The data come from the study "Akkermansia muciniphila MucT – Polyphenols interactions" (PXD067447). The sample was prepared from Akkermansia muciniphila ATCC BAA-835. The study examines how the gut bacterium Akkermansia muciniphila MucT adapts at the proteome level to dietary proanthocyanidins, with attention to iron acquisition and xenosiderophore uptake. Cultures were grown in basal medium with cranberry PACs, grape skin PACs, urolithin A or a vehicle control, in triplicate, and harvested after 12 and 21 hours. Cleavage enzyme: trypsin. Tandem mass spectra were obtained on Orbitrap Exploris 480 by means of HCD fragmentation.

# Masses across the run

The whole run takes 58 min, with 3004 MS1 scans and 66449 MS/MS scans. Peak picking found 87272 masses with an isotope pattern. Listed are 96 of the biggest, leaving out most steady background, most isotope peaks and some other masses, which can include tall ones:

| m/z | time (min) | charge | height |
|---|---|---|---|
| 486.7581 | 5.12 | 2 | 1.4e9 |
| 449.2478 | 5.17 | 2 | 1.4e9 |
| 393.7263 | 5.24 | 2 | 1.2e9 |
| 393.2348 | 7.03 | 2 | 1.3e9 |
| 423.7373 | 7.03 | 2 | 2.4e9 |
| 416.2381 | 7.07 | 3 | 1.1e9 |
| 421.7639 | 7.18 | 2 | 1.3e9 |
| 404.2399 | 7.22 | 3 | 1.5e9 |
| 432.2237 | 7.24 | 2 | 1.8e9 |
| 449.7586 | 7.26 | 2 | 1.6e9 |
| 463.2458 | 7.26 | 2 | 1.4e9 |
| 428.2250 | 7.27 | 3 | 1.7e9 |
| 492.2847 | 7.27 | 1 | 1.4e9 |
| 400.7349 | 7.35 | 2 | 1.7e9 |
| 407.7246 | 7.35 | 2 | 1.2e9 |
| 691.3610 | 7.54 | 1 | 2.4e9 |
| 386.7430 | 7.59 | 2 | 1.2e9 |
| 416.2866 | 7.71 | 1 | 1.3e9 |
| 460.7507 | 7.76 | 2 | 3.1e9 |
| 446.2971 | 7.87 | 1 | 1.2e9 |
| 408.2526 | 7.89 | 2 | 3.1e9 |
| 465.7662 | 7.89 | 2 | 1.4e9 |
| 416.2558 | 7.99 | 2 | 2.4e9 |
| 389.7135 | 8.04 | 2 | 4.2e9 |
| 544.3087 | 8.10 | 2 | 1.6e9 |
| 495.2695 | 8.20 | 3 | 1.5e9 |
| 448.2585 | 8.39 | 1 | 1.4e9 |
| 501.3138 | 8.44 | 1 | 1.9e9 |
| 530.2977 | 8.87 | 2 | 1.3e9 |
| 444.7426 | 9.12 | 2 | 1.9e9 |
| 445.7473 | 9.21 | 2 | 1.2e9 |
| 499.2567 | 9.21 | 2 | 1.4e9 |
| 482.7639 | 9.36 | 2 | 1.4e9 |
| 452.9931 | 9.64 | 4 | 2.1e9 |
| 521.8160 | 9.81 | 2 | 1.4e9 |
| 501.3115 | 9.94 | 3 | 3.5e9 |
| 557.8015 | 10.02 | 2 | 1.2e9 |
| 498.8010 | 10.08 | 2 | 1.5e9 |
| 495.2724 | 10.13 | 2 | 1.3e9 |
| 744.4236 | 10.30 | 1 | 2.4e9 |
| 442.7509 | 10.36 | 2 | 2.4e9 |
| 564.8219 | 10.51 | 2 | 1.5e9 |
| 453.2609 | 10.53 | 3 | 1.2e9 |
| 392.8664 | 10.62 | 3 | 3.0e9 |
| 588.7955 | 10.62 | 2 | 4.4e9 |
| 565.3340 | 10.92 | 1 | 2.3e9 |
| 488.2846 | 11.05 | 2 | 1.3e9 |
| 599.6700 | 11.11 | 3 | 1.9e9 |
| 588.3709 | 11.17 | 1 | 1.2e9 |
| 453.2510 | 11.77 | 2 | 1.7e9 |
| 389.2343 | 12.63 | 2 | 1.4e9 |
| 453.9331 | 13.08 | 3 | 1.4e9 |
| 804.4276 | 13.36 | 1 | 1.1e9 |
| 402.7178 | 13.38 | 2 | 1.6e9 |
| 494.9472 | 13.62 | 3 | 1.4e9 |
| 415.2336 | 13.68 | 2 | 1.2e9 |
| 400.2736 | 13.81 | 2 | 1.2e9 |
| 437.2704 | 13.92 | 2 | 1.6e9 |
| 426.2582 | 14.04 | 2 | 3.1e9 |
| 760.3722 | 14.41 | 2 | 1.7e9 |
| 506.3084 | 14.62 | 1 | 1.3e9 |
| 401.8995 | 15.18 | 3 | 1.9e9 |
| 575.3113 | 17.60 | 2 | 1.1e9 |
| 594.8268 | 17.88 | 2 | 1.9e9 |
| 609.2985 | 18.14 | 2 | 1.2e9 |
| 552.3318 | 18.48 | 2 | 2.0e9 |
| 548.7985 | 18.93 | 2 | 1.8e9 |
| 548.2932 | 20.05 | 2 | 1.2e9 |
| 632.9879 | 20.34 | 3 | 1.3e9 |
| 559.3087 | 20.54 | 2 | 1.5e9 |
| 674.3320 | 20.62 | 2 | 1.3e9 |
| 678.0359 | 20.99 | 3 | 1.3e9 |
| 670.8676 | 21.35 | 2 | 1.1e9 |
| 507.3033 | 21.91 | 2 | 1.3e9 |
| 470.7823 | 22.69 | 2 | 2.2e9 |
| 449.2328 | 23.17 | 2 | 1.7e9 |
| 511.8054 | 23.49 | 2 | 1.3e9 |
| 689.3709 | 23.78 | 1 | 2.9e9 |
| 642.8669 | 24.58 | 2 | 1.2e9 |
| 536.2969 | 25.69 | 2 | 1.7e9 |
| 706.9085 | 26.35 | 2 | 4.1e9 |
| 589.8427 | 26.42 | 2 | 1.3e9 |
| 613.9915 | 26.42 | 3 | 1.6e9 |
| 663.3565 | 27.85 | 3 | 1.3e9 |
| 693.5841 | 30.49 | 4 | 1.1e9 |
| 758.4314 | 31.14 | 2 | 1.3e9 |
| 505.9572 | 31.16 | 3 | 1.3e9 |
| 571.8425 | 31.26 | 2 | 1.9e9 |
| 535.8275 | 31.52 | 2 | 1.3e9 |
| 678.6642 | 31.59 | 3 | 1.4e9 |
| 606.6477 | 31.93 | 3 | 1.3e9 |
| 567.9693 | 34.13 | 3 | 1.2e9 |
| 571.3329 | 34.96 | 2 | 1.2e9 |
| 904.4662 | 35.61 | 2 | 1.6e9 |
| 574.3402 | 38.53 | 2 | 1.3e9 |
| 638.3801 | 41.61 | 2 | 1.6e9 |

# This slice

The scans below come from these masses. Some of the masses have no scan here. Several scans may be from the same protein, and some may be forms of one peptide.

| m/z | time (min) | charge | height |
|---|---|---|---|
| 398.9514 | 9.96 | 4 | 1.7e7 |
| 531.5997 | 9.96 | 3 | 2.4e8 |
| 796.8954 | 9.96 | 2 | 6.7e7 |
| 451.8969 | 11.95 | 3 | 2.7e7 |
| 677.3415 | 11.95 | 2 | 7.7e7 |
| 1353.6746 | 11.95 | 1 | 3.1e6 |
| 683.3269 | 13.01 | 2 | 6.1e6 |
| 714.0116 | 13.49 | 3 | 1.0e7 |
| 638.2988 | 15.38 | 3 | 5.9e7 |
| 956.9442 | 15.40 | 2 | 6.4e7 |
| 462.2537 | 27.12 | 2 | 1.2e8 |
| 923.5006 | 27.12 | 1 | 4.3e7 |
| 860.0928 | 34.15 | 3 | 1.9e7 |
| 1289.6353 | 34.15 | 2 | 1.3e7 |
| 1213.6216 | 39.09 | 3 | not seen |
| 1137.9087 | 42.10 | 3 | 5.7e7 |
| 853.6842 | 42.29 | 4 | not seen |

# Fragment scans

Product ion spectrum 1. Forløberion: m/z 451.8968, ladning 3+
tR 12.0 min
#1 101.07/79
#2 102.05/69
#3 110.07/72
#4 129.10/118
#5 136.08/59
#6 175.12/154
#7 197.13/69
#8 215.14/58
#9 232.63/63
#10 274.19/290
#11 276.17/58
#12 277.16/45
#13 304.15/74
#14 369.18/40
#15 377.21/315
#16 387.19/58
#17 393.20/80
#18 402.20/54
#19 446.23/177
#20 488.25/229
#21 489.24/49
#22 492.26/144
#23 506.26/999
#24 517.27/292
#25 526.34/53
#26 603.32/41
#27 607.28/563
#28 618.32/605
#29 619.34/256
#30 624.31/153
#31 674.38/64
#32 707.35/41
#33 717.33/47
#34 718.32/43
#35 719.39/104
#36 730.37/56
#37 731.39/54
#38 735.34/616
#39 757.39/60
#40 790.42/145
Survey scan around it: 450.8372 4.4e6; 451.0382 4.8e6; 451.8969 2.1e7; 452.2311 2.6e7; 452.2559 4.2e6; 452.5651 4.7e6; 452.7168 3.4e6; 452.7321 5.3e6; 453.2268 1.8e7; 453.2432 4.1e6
Top hit: ARTYDQIETTR (0.99)
What each peak is:
#1 101.07/79 "Imm-Q"
#2 102.05/69 "Imm-E"
#3 110.07/72 "unassigned"
#4 129.10/118 "unassigned"
#5 136.08/59 "Imm-Y"
#6 175.12/154 "y1"
#7 197.13/69 "unassigned"
#8 215.14/58 "unassigned"
#9 232.63/63 "unassigned"
#10 274.19/290 "unassigned"
#11 276.17/58 "y2"
#12 277.16/45 "unassigned"
#13 304.15/74 "b5 2+"
#14 369.18/40 "unassigned"
#15 377.21/315 "y3"
#16 387.19/58 "unassigned"
#17 393.20/80 "unassigned"
#18 402.20/54 "unassigned"
#19 446.23/177 "unassigned"
#20 488.25/229 "y4-H2O"
#21 489.24/49 "b8 2+"
#22 492.26/144 "b4"
#23 506.26/999 "y4"
#24 517.27/292 "unassigned"
#25 526.34/53 "unassigned"
#26 603.32/41 "unassigned"
#27 607.28/563 "b5"
#28 618.32/605 "unassigned"
#29 619.34/256 "y5"
#30 624.31/153 "unassigned"
#31 674.38/64 "unassigned"
#32 707.35/41 "unassigned"
#33 717.33/47 "b6-H2O"
#34 718.32/43 "unassigned"
#35 719.39/104 "unassigned"
#36 730.37/56 "y6-NH3"
#37 731.39/54 "unassigned"
#38 735.34/616 "b6"
#39 757.39/60 "unassigned"
#40 790.42/145 "unassigned"
Likely co-fragmented peptide: GDITAGDVR/2 at m/z 452.23, with y2 274.19, b4 387.19, y4 446.23, y5 517.27, y6 618.32

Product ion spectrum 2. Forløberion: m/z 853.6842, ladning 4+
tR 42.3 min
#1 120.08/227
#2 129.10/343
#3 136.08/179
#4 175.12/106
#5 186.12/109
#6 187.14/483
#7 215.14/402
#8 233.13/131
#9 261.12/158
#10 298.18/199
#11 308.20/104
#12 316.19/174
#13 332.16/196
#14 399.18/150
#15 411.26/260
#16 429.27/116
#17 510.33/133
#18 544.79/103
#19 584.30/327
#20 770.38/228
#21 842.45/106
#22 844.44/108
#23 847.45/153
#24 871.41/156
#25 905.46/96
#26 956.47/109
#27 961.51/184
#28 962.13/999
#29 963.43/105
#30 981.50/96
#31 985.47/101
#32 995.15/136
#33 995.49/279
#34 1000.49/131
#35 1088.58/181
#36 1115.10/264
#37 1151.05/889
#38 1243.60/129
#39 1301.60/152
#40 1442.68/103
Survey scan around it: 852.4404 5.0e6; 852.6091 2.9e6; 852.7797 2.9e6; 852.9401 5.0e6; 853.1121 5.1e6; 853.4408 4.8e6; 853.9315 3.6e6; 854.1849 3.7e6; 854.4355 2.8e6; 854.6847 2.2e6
Top hit: TLTLVPSVDGKPYALDSDGNCWRVYPFIER (0.90)
What each peak is:
#1 120.08/227 "Imm-F"
#2 129.10/343 "unassigned"
#3 136.08/179 "Imm-Y"
#4 175.12/106 "y1"
#5 186.12/109 "int(GK)"
#6 187.14/483 "a2"
#7 215.14/402 "b2"
#8 233.13/131 "int(PY-CO)"
#9 261.12/158 "int(PY)"
#10 298.18/199 "b3-H2O"
#11 308.20/104 "unassigned"
#12 316.19/174 "b3"
#13 332.16/196 "int(PYA)"
#14 399.18/150 "int(PSVD)"
#15 411.26/260 "b4-H2O"
#16 429.27/116 "b4"
#17 510.33/133 "b5-H2O"
#18 544.79/103 "unassigned"
#19 584.30/327 "int(PSVDGK)"
#20 770.38/228 "y12 2+"
#21 842.45/106 "unassigned"
#22 844.44/108 "unassigned"
#23 847.45/153 "unassigned"
#24 871.41/156 "y14 2+"
#25 905.46/96 "unassigned"
#26 956.47/109 "unassigned"
#27 961.51/184 "unassigned"
#28 962.13/999 "y25 3+"
#29 963.43/105 "unassigned"
#30 981.50/96 "unassigned"
#31 985.47/101 "y16 2+"
#32 995.15/136 "y26 3+"
#33 995.49/279 "y26 3+ iso1"
#34 1000.49/131 "unassigned"
#35 1088.58/181 "unassigned"
#36 1115.10/264 "unassigned"
#37 1151.05/889 "y19 2+"
#38 1243.60/129 "y21 2+"
#39 1301.60/152 "unassigned"
#40 1442.68/103 "y25 2+"

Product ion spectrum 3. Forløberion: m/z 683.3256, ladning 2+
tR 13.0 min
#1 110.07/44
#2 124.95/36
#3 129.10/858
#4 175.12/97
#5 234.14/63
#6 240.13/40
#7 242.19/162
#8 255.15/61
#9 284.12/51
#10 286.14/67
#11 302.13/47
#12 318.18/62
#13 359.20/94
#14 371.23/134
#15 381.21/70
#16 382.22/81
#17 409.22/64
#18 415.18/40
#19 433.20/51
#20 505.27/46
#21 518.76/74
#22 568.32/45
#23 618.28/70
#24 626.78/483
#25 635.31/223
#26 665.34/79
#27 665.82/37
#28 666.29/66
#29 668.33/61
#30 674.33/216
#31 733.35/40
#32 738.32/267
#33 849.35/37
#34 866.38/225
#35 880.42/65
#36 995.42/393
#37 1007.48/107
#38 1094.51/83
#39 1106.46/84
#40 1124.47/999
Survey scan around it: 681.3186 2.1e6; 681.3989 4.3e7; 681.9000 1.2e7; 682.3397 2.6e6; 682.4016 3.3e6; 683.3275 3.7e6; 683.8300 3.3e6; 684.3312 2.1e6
Top hit: LKEEQCPEAYR (0.99)
What each peak is:
#1 110.07/44 "unassigned"
#2 124.95/36 "unassigned"
#3 129.10/858 "unassigned"
#4 175.12/97 "y1"
#5 234.14/63 "unassigned"
#6 240.13/40 "unassigned"
#7 242.19/162 "b2"
#8 255.15/61 "unassigned"
#9 284.12/51 "unassigned"
#10 286.14/67 "unassigned"
#11 302.13/47 "unassigned"
#12 318.18/62 "unassigned"
#13 359.20/94 "unassigned"
#14 371.23/134 "b3"
#15 381.21/70 "unassigned"
#16 382.22/81 "unassigned"
#17 409.22/64 "y3"
#18 415.18/40 "unassigned"
#19 433.20/51 "unassigned"
#20 505.27/46 "unassigned"
#21 518.76/74 "unassigned"
#22 568.32/45 "unassigned"
#23 618.28/70 "unassigned"
#24 626.78/483 "y10 2+"
#25 635.31/223 "y5"
#26 665.34/79 "unassigned"
#27 665.82/37 "unassigned"
#28 666.29/66 "unassigned"
#29 668.33/61 "unassigned"
#30 674.33/216 "unassigned"
#31 733.35/40 "unassigned"
#32 738.32/267 "y6"
#33 849.35/37 "y7-NH3"
#34 866.38/225 "y7"
#35 880.42/65 "unassigned"
#36 995.42/393 "y8"
#37 1007.48/107 "unassigned"
#38 1094.51/83 "unassigned"
#39 1106.46/84 "y9-H2O"
#40 1124.47/999 "y9"
Likely co-fragmented peptide: LSERFSSAESPR/2 at m/z 683.34, with y3 359.20, y8 880.42, b9 1007.48, b10 1094.51

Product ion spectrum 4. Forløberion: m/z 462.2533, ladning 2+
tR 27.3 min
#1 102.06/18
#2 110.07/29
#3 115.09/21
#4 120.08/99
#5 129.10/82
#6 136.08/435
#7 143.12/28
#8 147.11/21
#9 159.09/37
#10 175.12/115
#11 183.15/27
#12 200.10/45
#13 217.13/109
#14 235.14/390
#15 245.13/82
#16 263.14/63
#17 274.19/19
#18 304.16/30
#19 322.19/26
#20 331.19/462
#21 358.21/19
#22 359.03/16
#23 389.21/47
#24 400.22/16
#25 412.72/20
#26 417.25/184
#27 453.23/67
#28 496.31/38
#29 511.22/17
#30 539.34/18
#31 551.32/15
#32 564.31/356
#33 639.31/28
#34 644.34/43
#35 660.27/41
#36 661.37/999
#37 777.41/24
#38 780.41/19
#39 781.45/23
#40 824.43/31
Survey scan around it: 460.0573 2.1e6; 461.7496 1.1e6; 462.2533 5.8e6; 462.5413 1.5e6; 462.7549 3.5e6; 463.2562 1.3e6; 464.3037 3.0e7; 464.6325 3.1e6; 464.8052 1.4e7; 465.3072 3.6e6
Top hit: VYPFIER (0.99)
What each peak is:
#1 102.06/18 "Imm-E"
#2 110.07/29 "unassigned"
#3 115.09/21 "unassigned"
#4 120.08/99 "Imm-F"
#5 129.10/82 "unassigned"
#6 136.08/435 "Imm-Y"
#7 143.12/28 "unassigned"
#8 147.11/21 "unassigned"
#9 159.09/37 "unassigned"
#10 175.12/115 "y1"
#11 183.15/27 "unassigned"
#12 200.10/45 "unassigned"
#13 217.13/109 "unassigned"
#14 235.14/390 "a2"
#15 245.13/82 "b2-H2O"
#16 263.14/63 "b2"
#17 274.19/19 "unassigned"
#18 304.16/30 "y2"
#19 322.19/26 "unassigned"
#20 331.19/462 "y5 2+"
#21 358.21/19 "int(PFI)"
#22 359.03/16 "unassigned"
#23 389.21/47 "unassigned"
#24 400.22/16 "y3-NH3"
#25 412.72/20 "y6 2+"
#26 417.25/184 "y3"
#27 453.23/67 "unassigned"
#28 496.31/38 "unassigned"
#29 511.22/17 "unassigned"
#30 539.34/18 "unassigned"
#31 551.32/15 "unassigned"
#32 564.31/356 "y4"
#33 639.31/28 "unassigned"
#34 644.34/43 "y5-NH3"
#35 660.27/41 "unassigned"
#36 661.37/999 "y5"
#37 777.41/24 "unassigned"
#38 780.41/19 "unassigned"
#39 781.45/23 "unassigned"
#40 824.43/31 "y6"

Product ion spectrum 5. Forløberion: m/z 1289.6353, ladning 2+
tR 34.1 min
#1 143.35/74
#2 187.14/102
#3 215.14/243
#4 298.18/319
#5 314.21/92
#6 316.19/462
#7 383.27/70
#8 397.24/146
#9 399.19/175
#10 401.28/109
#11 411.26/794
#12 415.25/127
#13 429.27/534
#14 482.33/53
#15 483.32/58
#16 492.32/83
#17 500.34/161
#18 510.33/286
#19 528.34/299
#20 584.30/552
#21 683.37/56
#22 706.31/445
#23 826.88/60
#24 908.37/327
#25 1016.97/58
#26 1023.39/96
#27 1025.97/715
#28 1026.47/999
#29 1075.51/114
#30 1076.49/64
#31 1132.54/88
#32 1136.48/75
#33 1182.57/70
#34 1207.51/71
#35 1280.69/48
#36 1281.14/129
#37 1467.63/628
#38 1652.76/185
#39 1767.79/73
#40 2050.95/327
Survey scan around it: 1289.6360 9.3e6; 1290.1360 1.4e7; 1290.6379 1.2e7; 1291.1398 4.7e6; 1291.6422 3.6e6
Relative to scan 2, this peptide measures about 833.45 Da lighter. Shared peaks include that scan's b2, b3 and b4. Moved by the same mass, divided by the ion's charge: scan 2's y21 2+ to 826.88 (y14 2+ here), y25 2+ to 1025.97 (y18 2+ here).
Top hit: TLTLVPSVDGKPYALDSDGNC[Propionamide]WR (0.70) or another sequence or form (0.30)
What each peak is:
#1 143.35/74 "unassigned"
#2 187.14/102 "a2"
#3 215.14/243 "b2"
#4 298.18/319 "b3-H2O"
#5 314.21/92 "int(TLV)"
#6 316.19/462 "b3"
#7 383.27/70 "unassigned"
#8 397.24/146 "int(LVPS)"
#9 399.19/175 "int(PSVD)"
#10 401.28/109 "a4"
#11 411.26/794 "b4-H2O"
#12 415.25/127 "unassigned"
#13 429.27/534 "b4"
#14 482.33/53 "unassigned"
#15 483.32/58 "unassigned"
#16 492.32/83 "unassigned"
#17 500.34/161 "a5"
#18 510.33/286 "b5-H2O"
#19 528.34/299 "b5"
#20 584.30/552 "int(PSVDGK)"
#21 683.37/56 "unassigned"
#22 706.31/445 "y5"
#23 826.88/60 "y14 2+"
#24 908.37/327 "y7"
#25 1016.97/58 "y18-H2O 2+"
#26 1023.39/96 "y8"
#27 1025.97/715 "y18 2+"
#28 1026.47/999 "y18 2+ iso1"
#29 1075.51/114 "y19 2+"
#30 1076.49/64 "unassigned"
#31 1132.54/88 "unassigned"
#32 1136.48/75 "y9"
#33 1182.57/70 "y21 2+"
#34 1207.51/71 "y10"
#35 1280.69/48 "unassigned"
#36 1281.14/129 "unassigned"
#37 1467.63/628 "y12"
#38 1652.76/185 "y14"
#39 1767.79/73 "y15"
#40 2050.95/327 "unassigned"

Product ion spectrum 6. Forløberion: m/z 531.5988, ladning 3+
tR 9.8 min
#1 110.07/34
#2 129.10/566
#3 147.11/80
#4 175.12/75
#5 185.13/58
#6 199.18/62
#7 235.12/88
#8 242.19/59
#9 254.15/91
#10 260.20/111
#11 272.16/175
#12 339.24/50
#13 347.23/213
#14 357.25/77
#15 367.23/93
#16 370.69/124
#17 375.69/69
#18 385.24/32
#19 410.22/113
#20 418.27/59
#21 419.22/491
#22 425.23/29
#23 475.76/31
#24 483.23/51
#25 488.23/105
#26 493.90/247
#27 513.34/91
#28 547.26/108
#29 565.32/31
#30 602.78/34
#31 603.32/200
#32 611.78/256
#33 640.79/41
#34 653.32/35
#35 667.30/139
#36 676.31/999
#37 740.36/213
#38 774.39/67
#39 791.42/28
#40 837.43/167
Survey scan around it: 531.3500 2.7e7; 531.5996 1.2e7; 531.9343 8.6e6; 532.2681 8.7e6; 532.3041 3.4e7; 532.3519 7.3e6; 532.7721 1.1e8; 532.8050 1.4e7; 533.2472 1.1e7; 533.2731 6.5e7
Relative to scan 3, this peptide measures about 227.14 Da heavier. Recurring here: scan 3's b2 and y1. Shifted by that mass, divided by the ion's charge: that scan's y10 2+ to 740.36 (y11 2+ here).
Top hit: LKEEQC[Propionamide]PEAYRR (0.90)
What each peak is:
#1 110.07/34 "unassigned"
#2 129.10/566 "unassigned"
#3 147.11/80 "unassigned"
#4 175.12/75 "y1"
#5 185.13/58 "unassigned"
#6 199.18/62 "unassigned"
#7 235.12/88 "unassigned"
#8 242.19/59 "b2"
#9 254.15/91 "unassigned"
#10 260.20/111 "unassigned"
#11 272.16/175 "unassigned"
#12 339.24/50 "unassigned"
#13 347.23/213 "unassigned"
#14 357.25/77 "unassigned"
#15 367.23/93 "unassigned"
#16 370.69/124 "unassigned"
#17 375.69/69 "unassigned"
#18 385.24/32 "unassigned"
#19 410.22/113 "unassigned"
#20 418.27/59 "unassigned"
#21 419.22/491 "unassigned"
#22 425.23/29 "unassigned"
#23 475.76/31 "unassigned"
#24 483.23/51 "y7 2+"
#25 488.23/105 "unassigned"
#26 493.90/247 "y11 3+"
#27 513.34/91 "unassigned"
#28 547.26/108 "y8 2+"
#29 565.32/31 "y4"
#30 602.78/34 "y9-H2O 2+"
#31 603.32/200 "unassigned"
#32 611.78/256 "y9 2+"
#33 640.79/41 "unassigned"
#34 653.32/35 "unassigned"
#35 667.30/139 "y10-H2O 2+"
#36 676.31/999 "y10 2+"
#37 740.36/213 "y11 2+"
#38 774.39/67 "y6-NH3"
#39 791.42/28 "y6"
#40 837.43/167 "unassigned"

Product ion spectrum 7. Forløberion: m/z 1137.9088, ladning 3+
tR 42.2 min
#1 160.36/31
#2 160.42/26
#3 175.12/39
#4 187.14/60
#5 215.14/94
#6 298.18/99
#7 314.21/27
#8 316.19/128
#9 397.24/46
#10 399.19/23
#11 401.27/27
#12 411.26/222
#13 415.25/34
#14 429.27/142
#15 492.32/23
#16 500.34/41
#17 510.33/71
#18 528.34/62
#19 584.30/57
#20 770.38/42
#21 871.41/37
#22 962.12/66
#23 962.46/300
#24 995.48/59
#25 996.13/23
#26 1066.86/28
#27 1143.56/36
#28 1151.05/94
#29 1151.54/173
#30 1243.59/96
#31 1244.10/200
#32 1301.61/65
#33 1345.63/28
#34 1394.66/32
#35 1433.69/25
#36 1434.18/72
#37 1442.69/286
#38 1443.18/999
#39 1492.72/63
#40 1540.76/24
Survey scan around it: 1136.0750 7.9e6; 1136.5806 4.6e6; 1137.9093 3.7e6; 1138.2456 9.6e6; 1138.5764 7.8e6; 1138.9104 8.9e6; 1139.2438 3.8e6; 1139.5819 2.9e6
The same neutral mass as scan 2, at another charge and at about the same time. Shared peaks include that scan's b3, b4, y1, y12 2+, y14 2+, y19 2+, y21 2+ and y25 2+.
Top hit: TLTLVPSVDGKPYALDSDGNCWRVYPFIER (0.90)
What each peak is:
#1 160.36/31 "unassigned"
#2 160.42/26 "unassigned"
#3 175.12/39 "y1"
#4 187.14/60 "a2"
#5 215.14/94 "b2"
#6 298.18/99 "b3-H2O"
#7 314.21/27 "int(TLV)"
#8 316.19/128 "b3"
#9 397.24/46 "int(LVPS)"
#10 399.19/23 "int(PSVD)"
#11 401.27/27 "a4"
#12 411.26/222 "b4-H2O"
#13 415.25/34 "unassigned"
#14 429.27/142 "b4"
#15 492.32/23 "unassigned"
#16 500.34/41 "a5"
#17 510.33/71 "b5-H2O"
#18 528.34/62 "b5"
#19 584.30/57 "int(PSVDGK)"
#20 770.38/42 "y12 2+"
#21 871.41/37 "y14 2+"
#22 962.12/66 "unassigned"
#23 962.46/300 "unassigned"
#24 995.48/59 "unassigned"
#25 996.13/23 "unassigned"
#26 1066.86/28 "unassigned"
#27 1143.56/36 "unassigned"
#28 1151.05/94 "y19 2+"
#29 1151.54/173 "unassigned"
#30 1243.59/96 "y21 2+"
#31 1244.10/200 "y21 2+ iso1"
#32 1301.61/65 "unassigned"
#33 1345.63/28 "unassigned"
#34 1394.66/32 "unassigned"
#35 1433.69/25 "y25-H2O 2+"
#36 1434.18/72 "y25-NH3 2+"
#37 1442.69/286 "y25 2+"
#38 1443.18/999 "unassigned"
#39 1492.72/63 "unassigned"
#40 1540.76/24 "unassigned"

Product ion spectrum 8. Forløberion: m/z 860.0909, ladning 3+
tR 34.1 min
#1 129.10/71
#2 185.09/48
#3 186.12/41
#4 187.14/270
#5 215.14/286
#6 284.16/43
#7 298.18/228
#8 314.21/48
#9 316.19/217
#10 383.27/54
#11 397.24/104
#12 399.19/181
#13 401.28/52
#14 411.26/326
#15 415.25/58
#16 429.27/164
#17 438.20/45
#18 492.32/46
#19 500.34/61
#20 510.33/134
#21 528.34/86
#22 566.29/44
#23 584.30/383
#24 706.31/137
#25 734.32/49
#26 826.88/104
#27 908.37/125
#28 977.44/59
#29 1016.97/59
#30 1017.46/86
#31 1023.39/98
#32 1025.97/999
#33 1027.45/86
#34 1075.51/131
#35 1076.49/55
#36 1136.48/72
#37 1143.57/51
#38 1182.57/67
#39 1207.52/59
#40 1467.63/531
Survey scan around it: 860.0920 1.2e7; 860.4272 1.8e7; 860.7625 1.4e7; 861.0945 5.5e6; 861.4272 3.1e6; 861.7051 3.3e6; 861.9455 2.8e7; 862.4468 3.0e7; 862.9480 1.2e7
Compared with scan 7, this peptide measures about 833.45 Da lighter. The peaks in common include that scan's b2, b3, b4 and b5. Moved by the same mass, divided by the ion's charge: scan 7's y19 2+ to 734.32 (y12 2+ here), y21 2+ to 826.88 (y14 2+ here), y25 2+ to 1025.97 (y18 2+ here).
Top hit: TLTLVPSVDGKPYALDSDGNC[Propionamide]WR (0.70) or another sequence or form (0.30)
What each peak is:
#1 129.10/71 "unassigned"
#2 185.09/48 "int(PS)"
#3 186.12/41 "int(GK)"
#4 187.14/270 "a2"
#5 215.14/286 "b2"
#6 284.16/43 "int(VPS)"
#7 298.18/228 "b3-H2O"
#8 314.21/48 "int(TLV)"
#9 316.19/217 "b3"
#10 383.27/54 "unassigned"
#11 397.24/104 "int(LVPS)"
#12 399.19/181 "int(PSVD)"
#13 401.28/52 "a4"
#14 411.26/326 "b4-H2O"
#15 415.25/58 "unassigned"
#16 429.27/164 "b4"
#17 438.20/45 "unassigned"
#18 492.32/46 "unassigned"
#19 500.34/61 "a5"
#20 510.33/134 "b5-H2O"
#21 528.34/86 "b5"
#22 566.29/44 "unassigned"
#23 584.30/383 "int(PSVDGK)"
#24 706.31/137 "y5"
#25 734.32/49 "y12 2+"
#26 826.88/104 "y14 2+"
#27 908.37/125 "y7"
#28 977.44/59 "y17 2+"
#29 1016.97/59 "y18-H2O 2+"
#30 1017.46/86 "y18-NH3 2+"
#31 1023.39/98 "y8"
#32 1025.97/999 "y18 2+"
#33 1027.45/86 "unassigned"
#34 1075.51/131 "y19 2+"
#35 1076.49/55 "unassigned"
#36 1136.48/72 "y9"
#37 1143.57/51 "unassigned"
#38 1182.57/67 "y21 2+"
#39 1207.52/59 "y10"
#40 1467.63/531 "y12"

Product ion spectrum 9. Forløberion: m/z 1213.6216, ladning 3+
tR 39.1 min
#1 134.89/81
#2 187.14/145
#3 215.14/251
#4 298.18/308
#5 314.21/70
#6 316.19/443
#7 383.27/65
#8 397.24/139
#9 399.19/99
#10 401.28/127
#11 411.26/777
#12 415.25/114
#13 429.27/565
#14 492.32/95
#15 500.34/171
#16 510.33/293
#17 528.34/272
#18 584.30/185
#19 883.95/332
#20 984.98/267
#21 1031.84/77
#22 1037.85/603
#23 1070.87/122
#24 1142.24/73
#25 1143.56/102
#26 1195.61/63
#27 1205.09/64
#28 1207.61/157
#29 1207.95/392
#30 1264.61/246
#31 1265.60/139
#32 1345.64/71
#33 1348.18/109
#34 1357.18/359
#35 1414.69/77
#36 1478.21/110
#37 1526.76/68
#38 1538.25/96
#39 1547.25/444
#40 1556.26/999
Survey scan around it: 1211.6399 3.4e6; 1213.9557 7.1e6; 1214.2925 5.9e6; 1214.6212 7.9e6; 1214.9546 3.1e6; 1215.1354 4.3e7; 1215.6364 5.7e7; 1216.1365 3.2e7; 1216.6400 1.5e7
Compared with scan 2, the neutral mass is about 227.14 Da heavier. The peaks in common include scan 2's b2, b3 and b4. Moved by the same mass, divided by the ion's charge: scan 2's y12 2+ to 883.95 (y14 2+ here), y14 2+ to 984.98 (y16 2+ here), y19 2+ to 1264.61 (y21 2+ here), y21 2+ to 1357.18 (y23 2+ here), y25 2+ to 1556.26 (y27 2+ here).
Top hit: TLTLVPSVDGKPYALDSDGNCWRVYPFIERAR (0.90)
What each peak is:
#1 134.89/81 "unassigned"
#2 187.14/145 "a2"
#3 215.14/251 "b2"
#4 298.18/308 "b3-H2O"
#5 314.21/70 "int(TLV)"
#6 316.19/443 "b3"
#7 383.27/65 "unassigned"
#8 397.24/139 "int(LVPS)"
#9 399.19/99 "int(PSVD)"
#10 401.28/127 "a4"
#11 411.26/777 "b4-H2O"
#12 415.25/114 "unassigned"
#13 429.27/565 "b4"
#14 492.32/95 "unassigned"
#15 500.34/171 "a5"
#16 510.33/293 "b5-H2O"
#17 528.34/272 "b5"
#18 584.30/185 "int(PSVDGK)"
#19 883.95/332 "y14 2+"
#20 984.98/267 "y16 2+"
#21 1031.84/77 "unassigned"
#22 1037.85/603 "unassigned"
#23 1070.87/122 "unassigned"
#24 1142.24/73 "y30 3+"
#25 1143.56/102 "unassigned"
#26 1195.61/63 "unassigned"
#27 1205.09/64 "unassigned"
#28 1207.61/157 "p-H2O 3+"
#29 1207.95/392 "p-NH3 3+"
#30 1264.61/246 "y21 2+"
#31 1265.60/139 "unassigned"
#32 1345.64/71 "unassigned"
#33 1348.18/109 "unassigned"
#34 1357.18/359 "y23 2+"
#35 1414.69/77 "y24 2+"
#36 1478.21/110 "unassigned"
#37 1526.76/68 "unassigned"
#38 1538.25/96 "unassigned"
#39 1547.25/444 "y27-H2O 2+"
#40 1556.26/999 "y27 2+"

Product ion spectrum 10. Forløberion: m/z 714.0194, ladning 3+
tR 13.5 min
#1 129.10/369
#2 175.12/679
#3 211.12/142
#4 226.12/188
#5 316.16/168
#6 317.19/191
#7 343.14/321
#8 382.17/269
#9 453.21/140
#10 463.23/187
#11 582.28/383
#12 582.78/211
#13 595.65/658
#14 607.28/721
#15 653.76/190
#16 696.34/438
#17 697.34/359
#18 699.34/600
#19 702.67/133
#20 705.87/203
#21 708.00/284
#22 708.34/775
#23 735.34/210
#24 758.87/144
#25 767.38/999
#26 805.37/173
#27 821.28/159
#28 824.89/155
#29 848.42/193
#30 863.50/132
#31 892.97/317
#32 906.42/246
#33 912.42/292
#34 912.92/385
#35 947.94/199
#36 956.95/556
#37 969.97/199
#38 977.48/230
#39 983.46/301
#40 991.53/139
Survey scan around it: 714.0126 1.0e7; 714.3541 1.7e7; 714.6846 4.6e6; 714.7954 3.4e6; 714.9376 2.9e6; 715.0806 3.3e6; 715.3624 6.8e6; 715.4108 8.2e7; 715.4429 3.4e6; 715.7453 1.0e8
Against scan 1, this peptide measures about 786.37 Da heavier. Shared peaks include scan 1's b5, b6 and y1.
Top hit: ARTYDQIETTRQCQEAAR (0.90)
What each peak is:
#1 129.10/369 "unassigned"
#2 175.12/679 "y1"
#3 211.12/142 "b2-NH3"
#4 226.12/188 "unassigned"
#5 316.16/168 "unassigned"
#6 317.19/191 "y3"
#7 343.14/321 "unassigned"
#8 382.17/269 "unassigned"
#9 453.21/140 "unassigned"
#10 463.23/187 "unassigned"
#11 582.28/383 "y10 2+"
#12 582.78/211 "unassigned"
#13 595.65/658 "unassigned"
#14 607.28/721 "b5"
#15 653.76/190 "unassigned"
#16 696.34/438 "unassigned"
#17 697.34/359 "unassigned"
#18 699.34/600 "unassigned"
#19 702.67/133 "unassigned"
#20 705.87/203 "unassigned"
#21 708.00/284 "p-H2O 3+"
#22 708.34/775 "p-NH3 3+"
#23 735.34/210 "b6"
#24 758.87/144 "unassigned"
#25 767.38/999 "y13 2+"
#26 805.37/173 "unassigned"
#27 821.28/159 "unassigned"
#28 824.89/155 "y14 2+"
#29 848.42/193 "b7"
#30 863.50/132 "unassigned"
#31 892.97/317 "unassigned"
#32 906.42/246 "y15 2+"
#33 912.42/292 "b15 2+"
#34 912.92/385 "b15 2+ iso1"
#35 947.94/199 "b16 2+"
#36 956.95/556 "y16 2+"
#37 969.97/199 "unassigned"
#38 977.48/230 "b8"
#39 983.46/301 "b17 2+"
#40 991.53/139 "unassigned"

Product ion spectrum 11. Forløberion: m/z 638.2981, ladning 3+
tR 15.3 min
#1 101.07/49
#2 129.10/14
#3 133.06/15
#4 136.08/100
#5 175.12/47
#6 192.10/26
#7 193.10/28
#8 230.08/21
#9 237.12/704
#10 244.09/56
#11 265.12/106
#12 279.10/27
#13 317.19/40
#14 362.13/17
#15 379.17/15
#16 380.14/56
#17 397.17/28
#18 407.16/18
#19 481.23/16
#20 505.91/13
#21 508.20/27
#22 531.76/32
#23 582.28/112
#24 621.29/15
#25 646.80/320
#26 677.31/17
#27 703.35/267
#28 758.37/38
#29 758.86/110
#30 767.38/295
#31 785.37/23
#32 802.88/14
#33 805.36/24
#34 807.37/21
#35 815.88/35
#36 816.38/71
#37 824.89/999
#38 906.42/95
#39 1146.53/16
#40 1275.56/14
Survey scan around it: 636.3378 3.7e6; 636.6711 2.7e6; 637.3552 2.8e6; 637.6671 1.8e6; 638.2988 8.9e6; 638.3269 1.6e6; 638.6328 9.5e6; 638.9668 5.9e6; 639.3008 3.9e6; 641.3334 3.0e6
Compared with scan 10, the neutral mass is about 227.16 Da lighter. Recurring here: scan 10's y1, y3, y10 2+, y13 2+, y14 2+ and y15 2+.
Top hit: TYDQIETTRQCQEAAR (0.99)
What each peak is:
#1 101.07/49 "Imm-Q"
#2 129.10/14 "unassigned"
#3 133.06/15 "unassigned"
#4 136.08/100 "Imm-Y"
#5 175.12/47 "y1"
#6 192.10/26 "unassigned"
#7 193.10/28 "unassigned"
#8 230.08/21 "unassigned"
#9 237.12/704 "a2"
#10 244.09/56 "int(DQ)"
#11 265.12/106 "b2"
#12 279.10/27 "int(YD)"
#13 317.19/40 "y3"
#14 362.13/17 "b3-H2O"
#15 379.17/15 "unassigned"
#16 380.14/56 "b3"
#17 397.17/28 "unassigned"
#18 407.16/18 "int(YDQ)"
#19 481.23/16 "y8 2+"
#20 505.91/13 "unassigned"
#21 508.20/27 "b4"
#22 531.76/32 "y9 2+"
#23 582.28/112 "y10 2+"
#24 621.29/15 "b5"
#25 646.80/320 "y11 2+"
#26 677.31/17 "y6"
#27 703.35/267 "y12 2+"
#28 758.37/38 "y13-H2O 2+"
#29 758.86/110 "y13-NH3 2+"
#30 767.38/295 "y13 2+"
#31 785.37/23 "unassigned"
#32 802.88/14 "unassigned"
#33 805.36/24 "y7"
#34 807.37/21 "unassigned"
#35 815.88/35 "y14-H2O 2+"
#36 816.38/71 "y14-NH3 2+"
#37 824.89/999 "y14 2+"
#38 906.42/95 "y15 2+"
#39 1146.53/16 "y10-NH3"
#40 1275.56/14 "y11-NH3"

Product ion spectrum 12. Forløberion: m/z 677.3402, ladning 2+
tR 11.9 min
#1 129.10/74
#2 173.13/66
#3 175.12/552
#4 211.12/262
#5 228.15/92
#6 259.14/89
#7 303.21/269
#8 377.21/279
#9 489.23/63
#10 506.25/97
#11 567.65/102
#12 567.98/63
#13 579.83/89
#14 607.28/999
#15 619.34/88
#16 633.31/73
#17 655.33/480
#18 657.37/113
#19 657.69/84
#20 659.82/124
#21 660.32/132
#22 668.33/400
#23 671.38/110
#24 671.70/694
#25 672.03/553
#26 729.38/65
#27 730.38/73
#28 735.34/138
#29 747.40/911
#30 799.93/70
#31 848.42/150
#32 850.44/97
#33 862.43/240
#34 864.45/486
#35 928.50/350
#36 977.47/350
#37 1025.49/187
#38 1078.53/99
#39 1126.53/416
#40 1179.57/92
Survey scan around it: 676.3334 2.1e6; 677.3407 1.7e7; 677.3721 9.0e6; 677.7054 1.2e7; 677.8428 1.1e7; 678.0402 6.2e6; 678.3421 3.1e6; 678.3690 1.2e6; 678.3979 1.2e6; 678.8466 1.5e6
The same neutral mass as scan 1, in a different charge state and at about the same time. Shared peaks include scan 1's b5, b6, b8 2+, y1, y3, y4 and y5.
Top hit: ARTYDQIETTR (0.99)
What each peak is:
#1 129.10/74 "unassigned"
#2 173.13/66 "unassigned"
#3 175.12/552 "y1"
#4 211.12/262 "b2-NH3"
#5 228.15/92 "b2"
#6 259.14/89 "y2-NH3"
#7 303.21/269 "unassigned"
#8 377.21/279 "y3"
#9 489.23/63 "b8 2+"
#10 506.25/97 "y4"
#11 567.65/102 "unassigned"
#12 567.98/63 "unassigned"
#13 579.83/89 "unassigned"
#14 607.28/999 "b5"
#15 619.34/88 "y5"
#16 633.31/73 "y10-NH3 2+"
#17 655.33/480 "unassigned"
#18 657.37/113 "unassigned"
#19 657.69/84 "unassigned"
#20 659.82/124 "unassigned"
#21 660.32/132 "unassigned"
#22 668.33/400 "p-H2O 2+"
#23 671.38/110 "unassigned"
#24 671.70/694 "unassigned"
#25 672.03/553 "unassigned"
#26 729.38/65 "y6-H2O"
#27 730.38/73 "y6-NH3"
#28 735.34/138 "b6"
#29 747.40/911 "y6"
#30 799.93/70 "unassigned"
#31 848.42/150 "b7"
#32 850.44/97 "unassigned"
#33 862.43/240 "y7"
#34 864.45/486 "unassigned"
#35 928.50/350 "unassigned"
#36 977.47/350 "b8"
#37 1025.49/187 "y8"
#38 1078.53/99 "unassigned"
#39 1126.53/416 "y9"
#40 1179.57/92 "b10"

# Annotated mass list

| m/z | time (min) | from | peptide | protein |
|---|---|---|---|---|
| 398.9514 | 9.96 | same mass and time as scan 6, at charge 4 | LKEEQC[Propionamide]PEAYRR | Aminoglycoside phosphotransferase domain-containing protein (B2UL88) |
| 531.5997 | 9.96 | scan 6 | LKEEQC[Propionamide]PEAYRR | Aminoglycoside phosphotransferase domain-containing protein (B2UL88) |
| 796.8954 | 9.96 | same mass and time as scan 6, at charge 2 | LKEEQC[Propionamide]PEAYRR | Aminoglycoside phosphotransferase domain-containing protein (B2UL88) |
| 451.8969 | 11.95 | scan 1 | ARTYDQIETTR | Aminoglycoside phosphotransferase domain-containing protein (B2UL88) |
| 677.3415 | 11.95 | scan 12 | ARTYDQIETTR | Aminoglycoside phosphotransferase domain-containing protein (B2UL88) |
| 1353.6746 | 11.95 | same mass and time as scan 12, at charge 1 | ARTYDQIETTR | Aminoglycoside phosphotransferase domain-containing protein (B2UL88) |
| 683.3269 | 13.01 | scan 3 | LKEEQCPEAYR | Aminoglycoside phosphotransferase domain-containing protein (B2UL88) |
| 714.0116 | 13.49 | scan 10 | ARTYDQIETTRQCQEAAR | Aminoglycoside phosphotransferase domain-containing protein (B2UL88) |
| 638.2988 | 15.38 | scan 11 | TYDQIETTRQCQEAAR | Aminoglycoside phosphotransferase domain-containing protein (B2UL88) |
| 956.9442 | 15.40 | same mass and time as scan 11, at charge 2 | TYDQIETTRQCQEAAR | Aminoglycoside phosphotransferase domain-containing protein (B2UL88) |
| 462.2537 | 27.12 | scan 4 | VYPFIER | Aminoglycoside phosphotransferase domain-containing protein (B2UL88) |
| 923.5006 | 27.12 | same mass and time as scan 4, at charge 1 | VYPFIER | Aminoglycoside phosphotransferase domain-containing protein (B2UL88) |
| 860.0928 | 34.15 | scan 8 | TLTLVPSVDGKPYALDSDGNC[Propionamide]WR (uncertain) | Aminoglycoside phosphotransferase domain-containing protein (B2UL88), if the peptide is right |
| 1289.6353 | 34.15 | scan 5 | TLTLVPSVDGKPYALDSDGNC[Propionamide]WR (uncertain) | Aminoglycoside phosphotransferase domain-containing protein (B2UL88), if the peptide is right |
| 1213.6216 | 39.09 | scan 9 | TLTLVPSVDGKPYALDSDGNCWRVYPFIERAR | Aminoglycoside phosphotransferase domain-containing protein (B2UL88) |
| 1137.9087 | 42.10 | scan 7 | TLTLVPSVDGKPYALDSDGNCWRVYPFIER | Aminoglycoside phosphotransferase domain-containing protein (B2UL88) |
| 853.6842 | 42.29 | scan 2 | TLTLVPSVDGKPYALDSDGNCWRVYPFIER | Aminoglycoside phosphotransferase domain-containing protein (B2UL88) |

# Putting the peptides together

- Scans 1, 2, 3, 4, 6, 7, 9, 10, 11 and 12: 8 peptides of Aminoglycoside phosphotransferase domain-containing protein (Amuc_0030, B2UL88). These scans cover residues 76-135 of its 364 residues. Scans 5 and 8 may belong here too.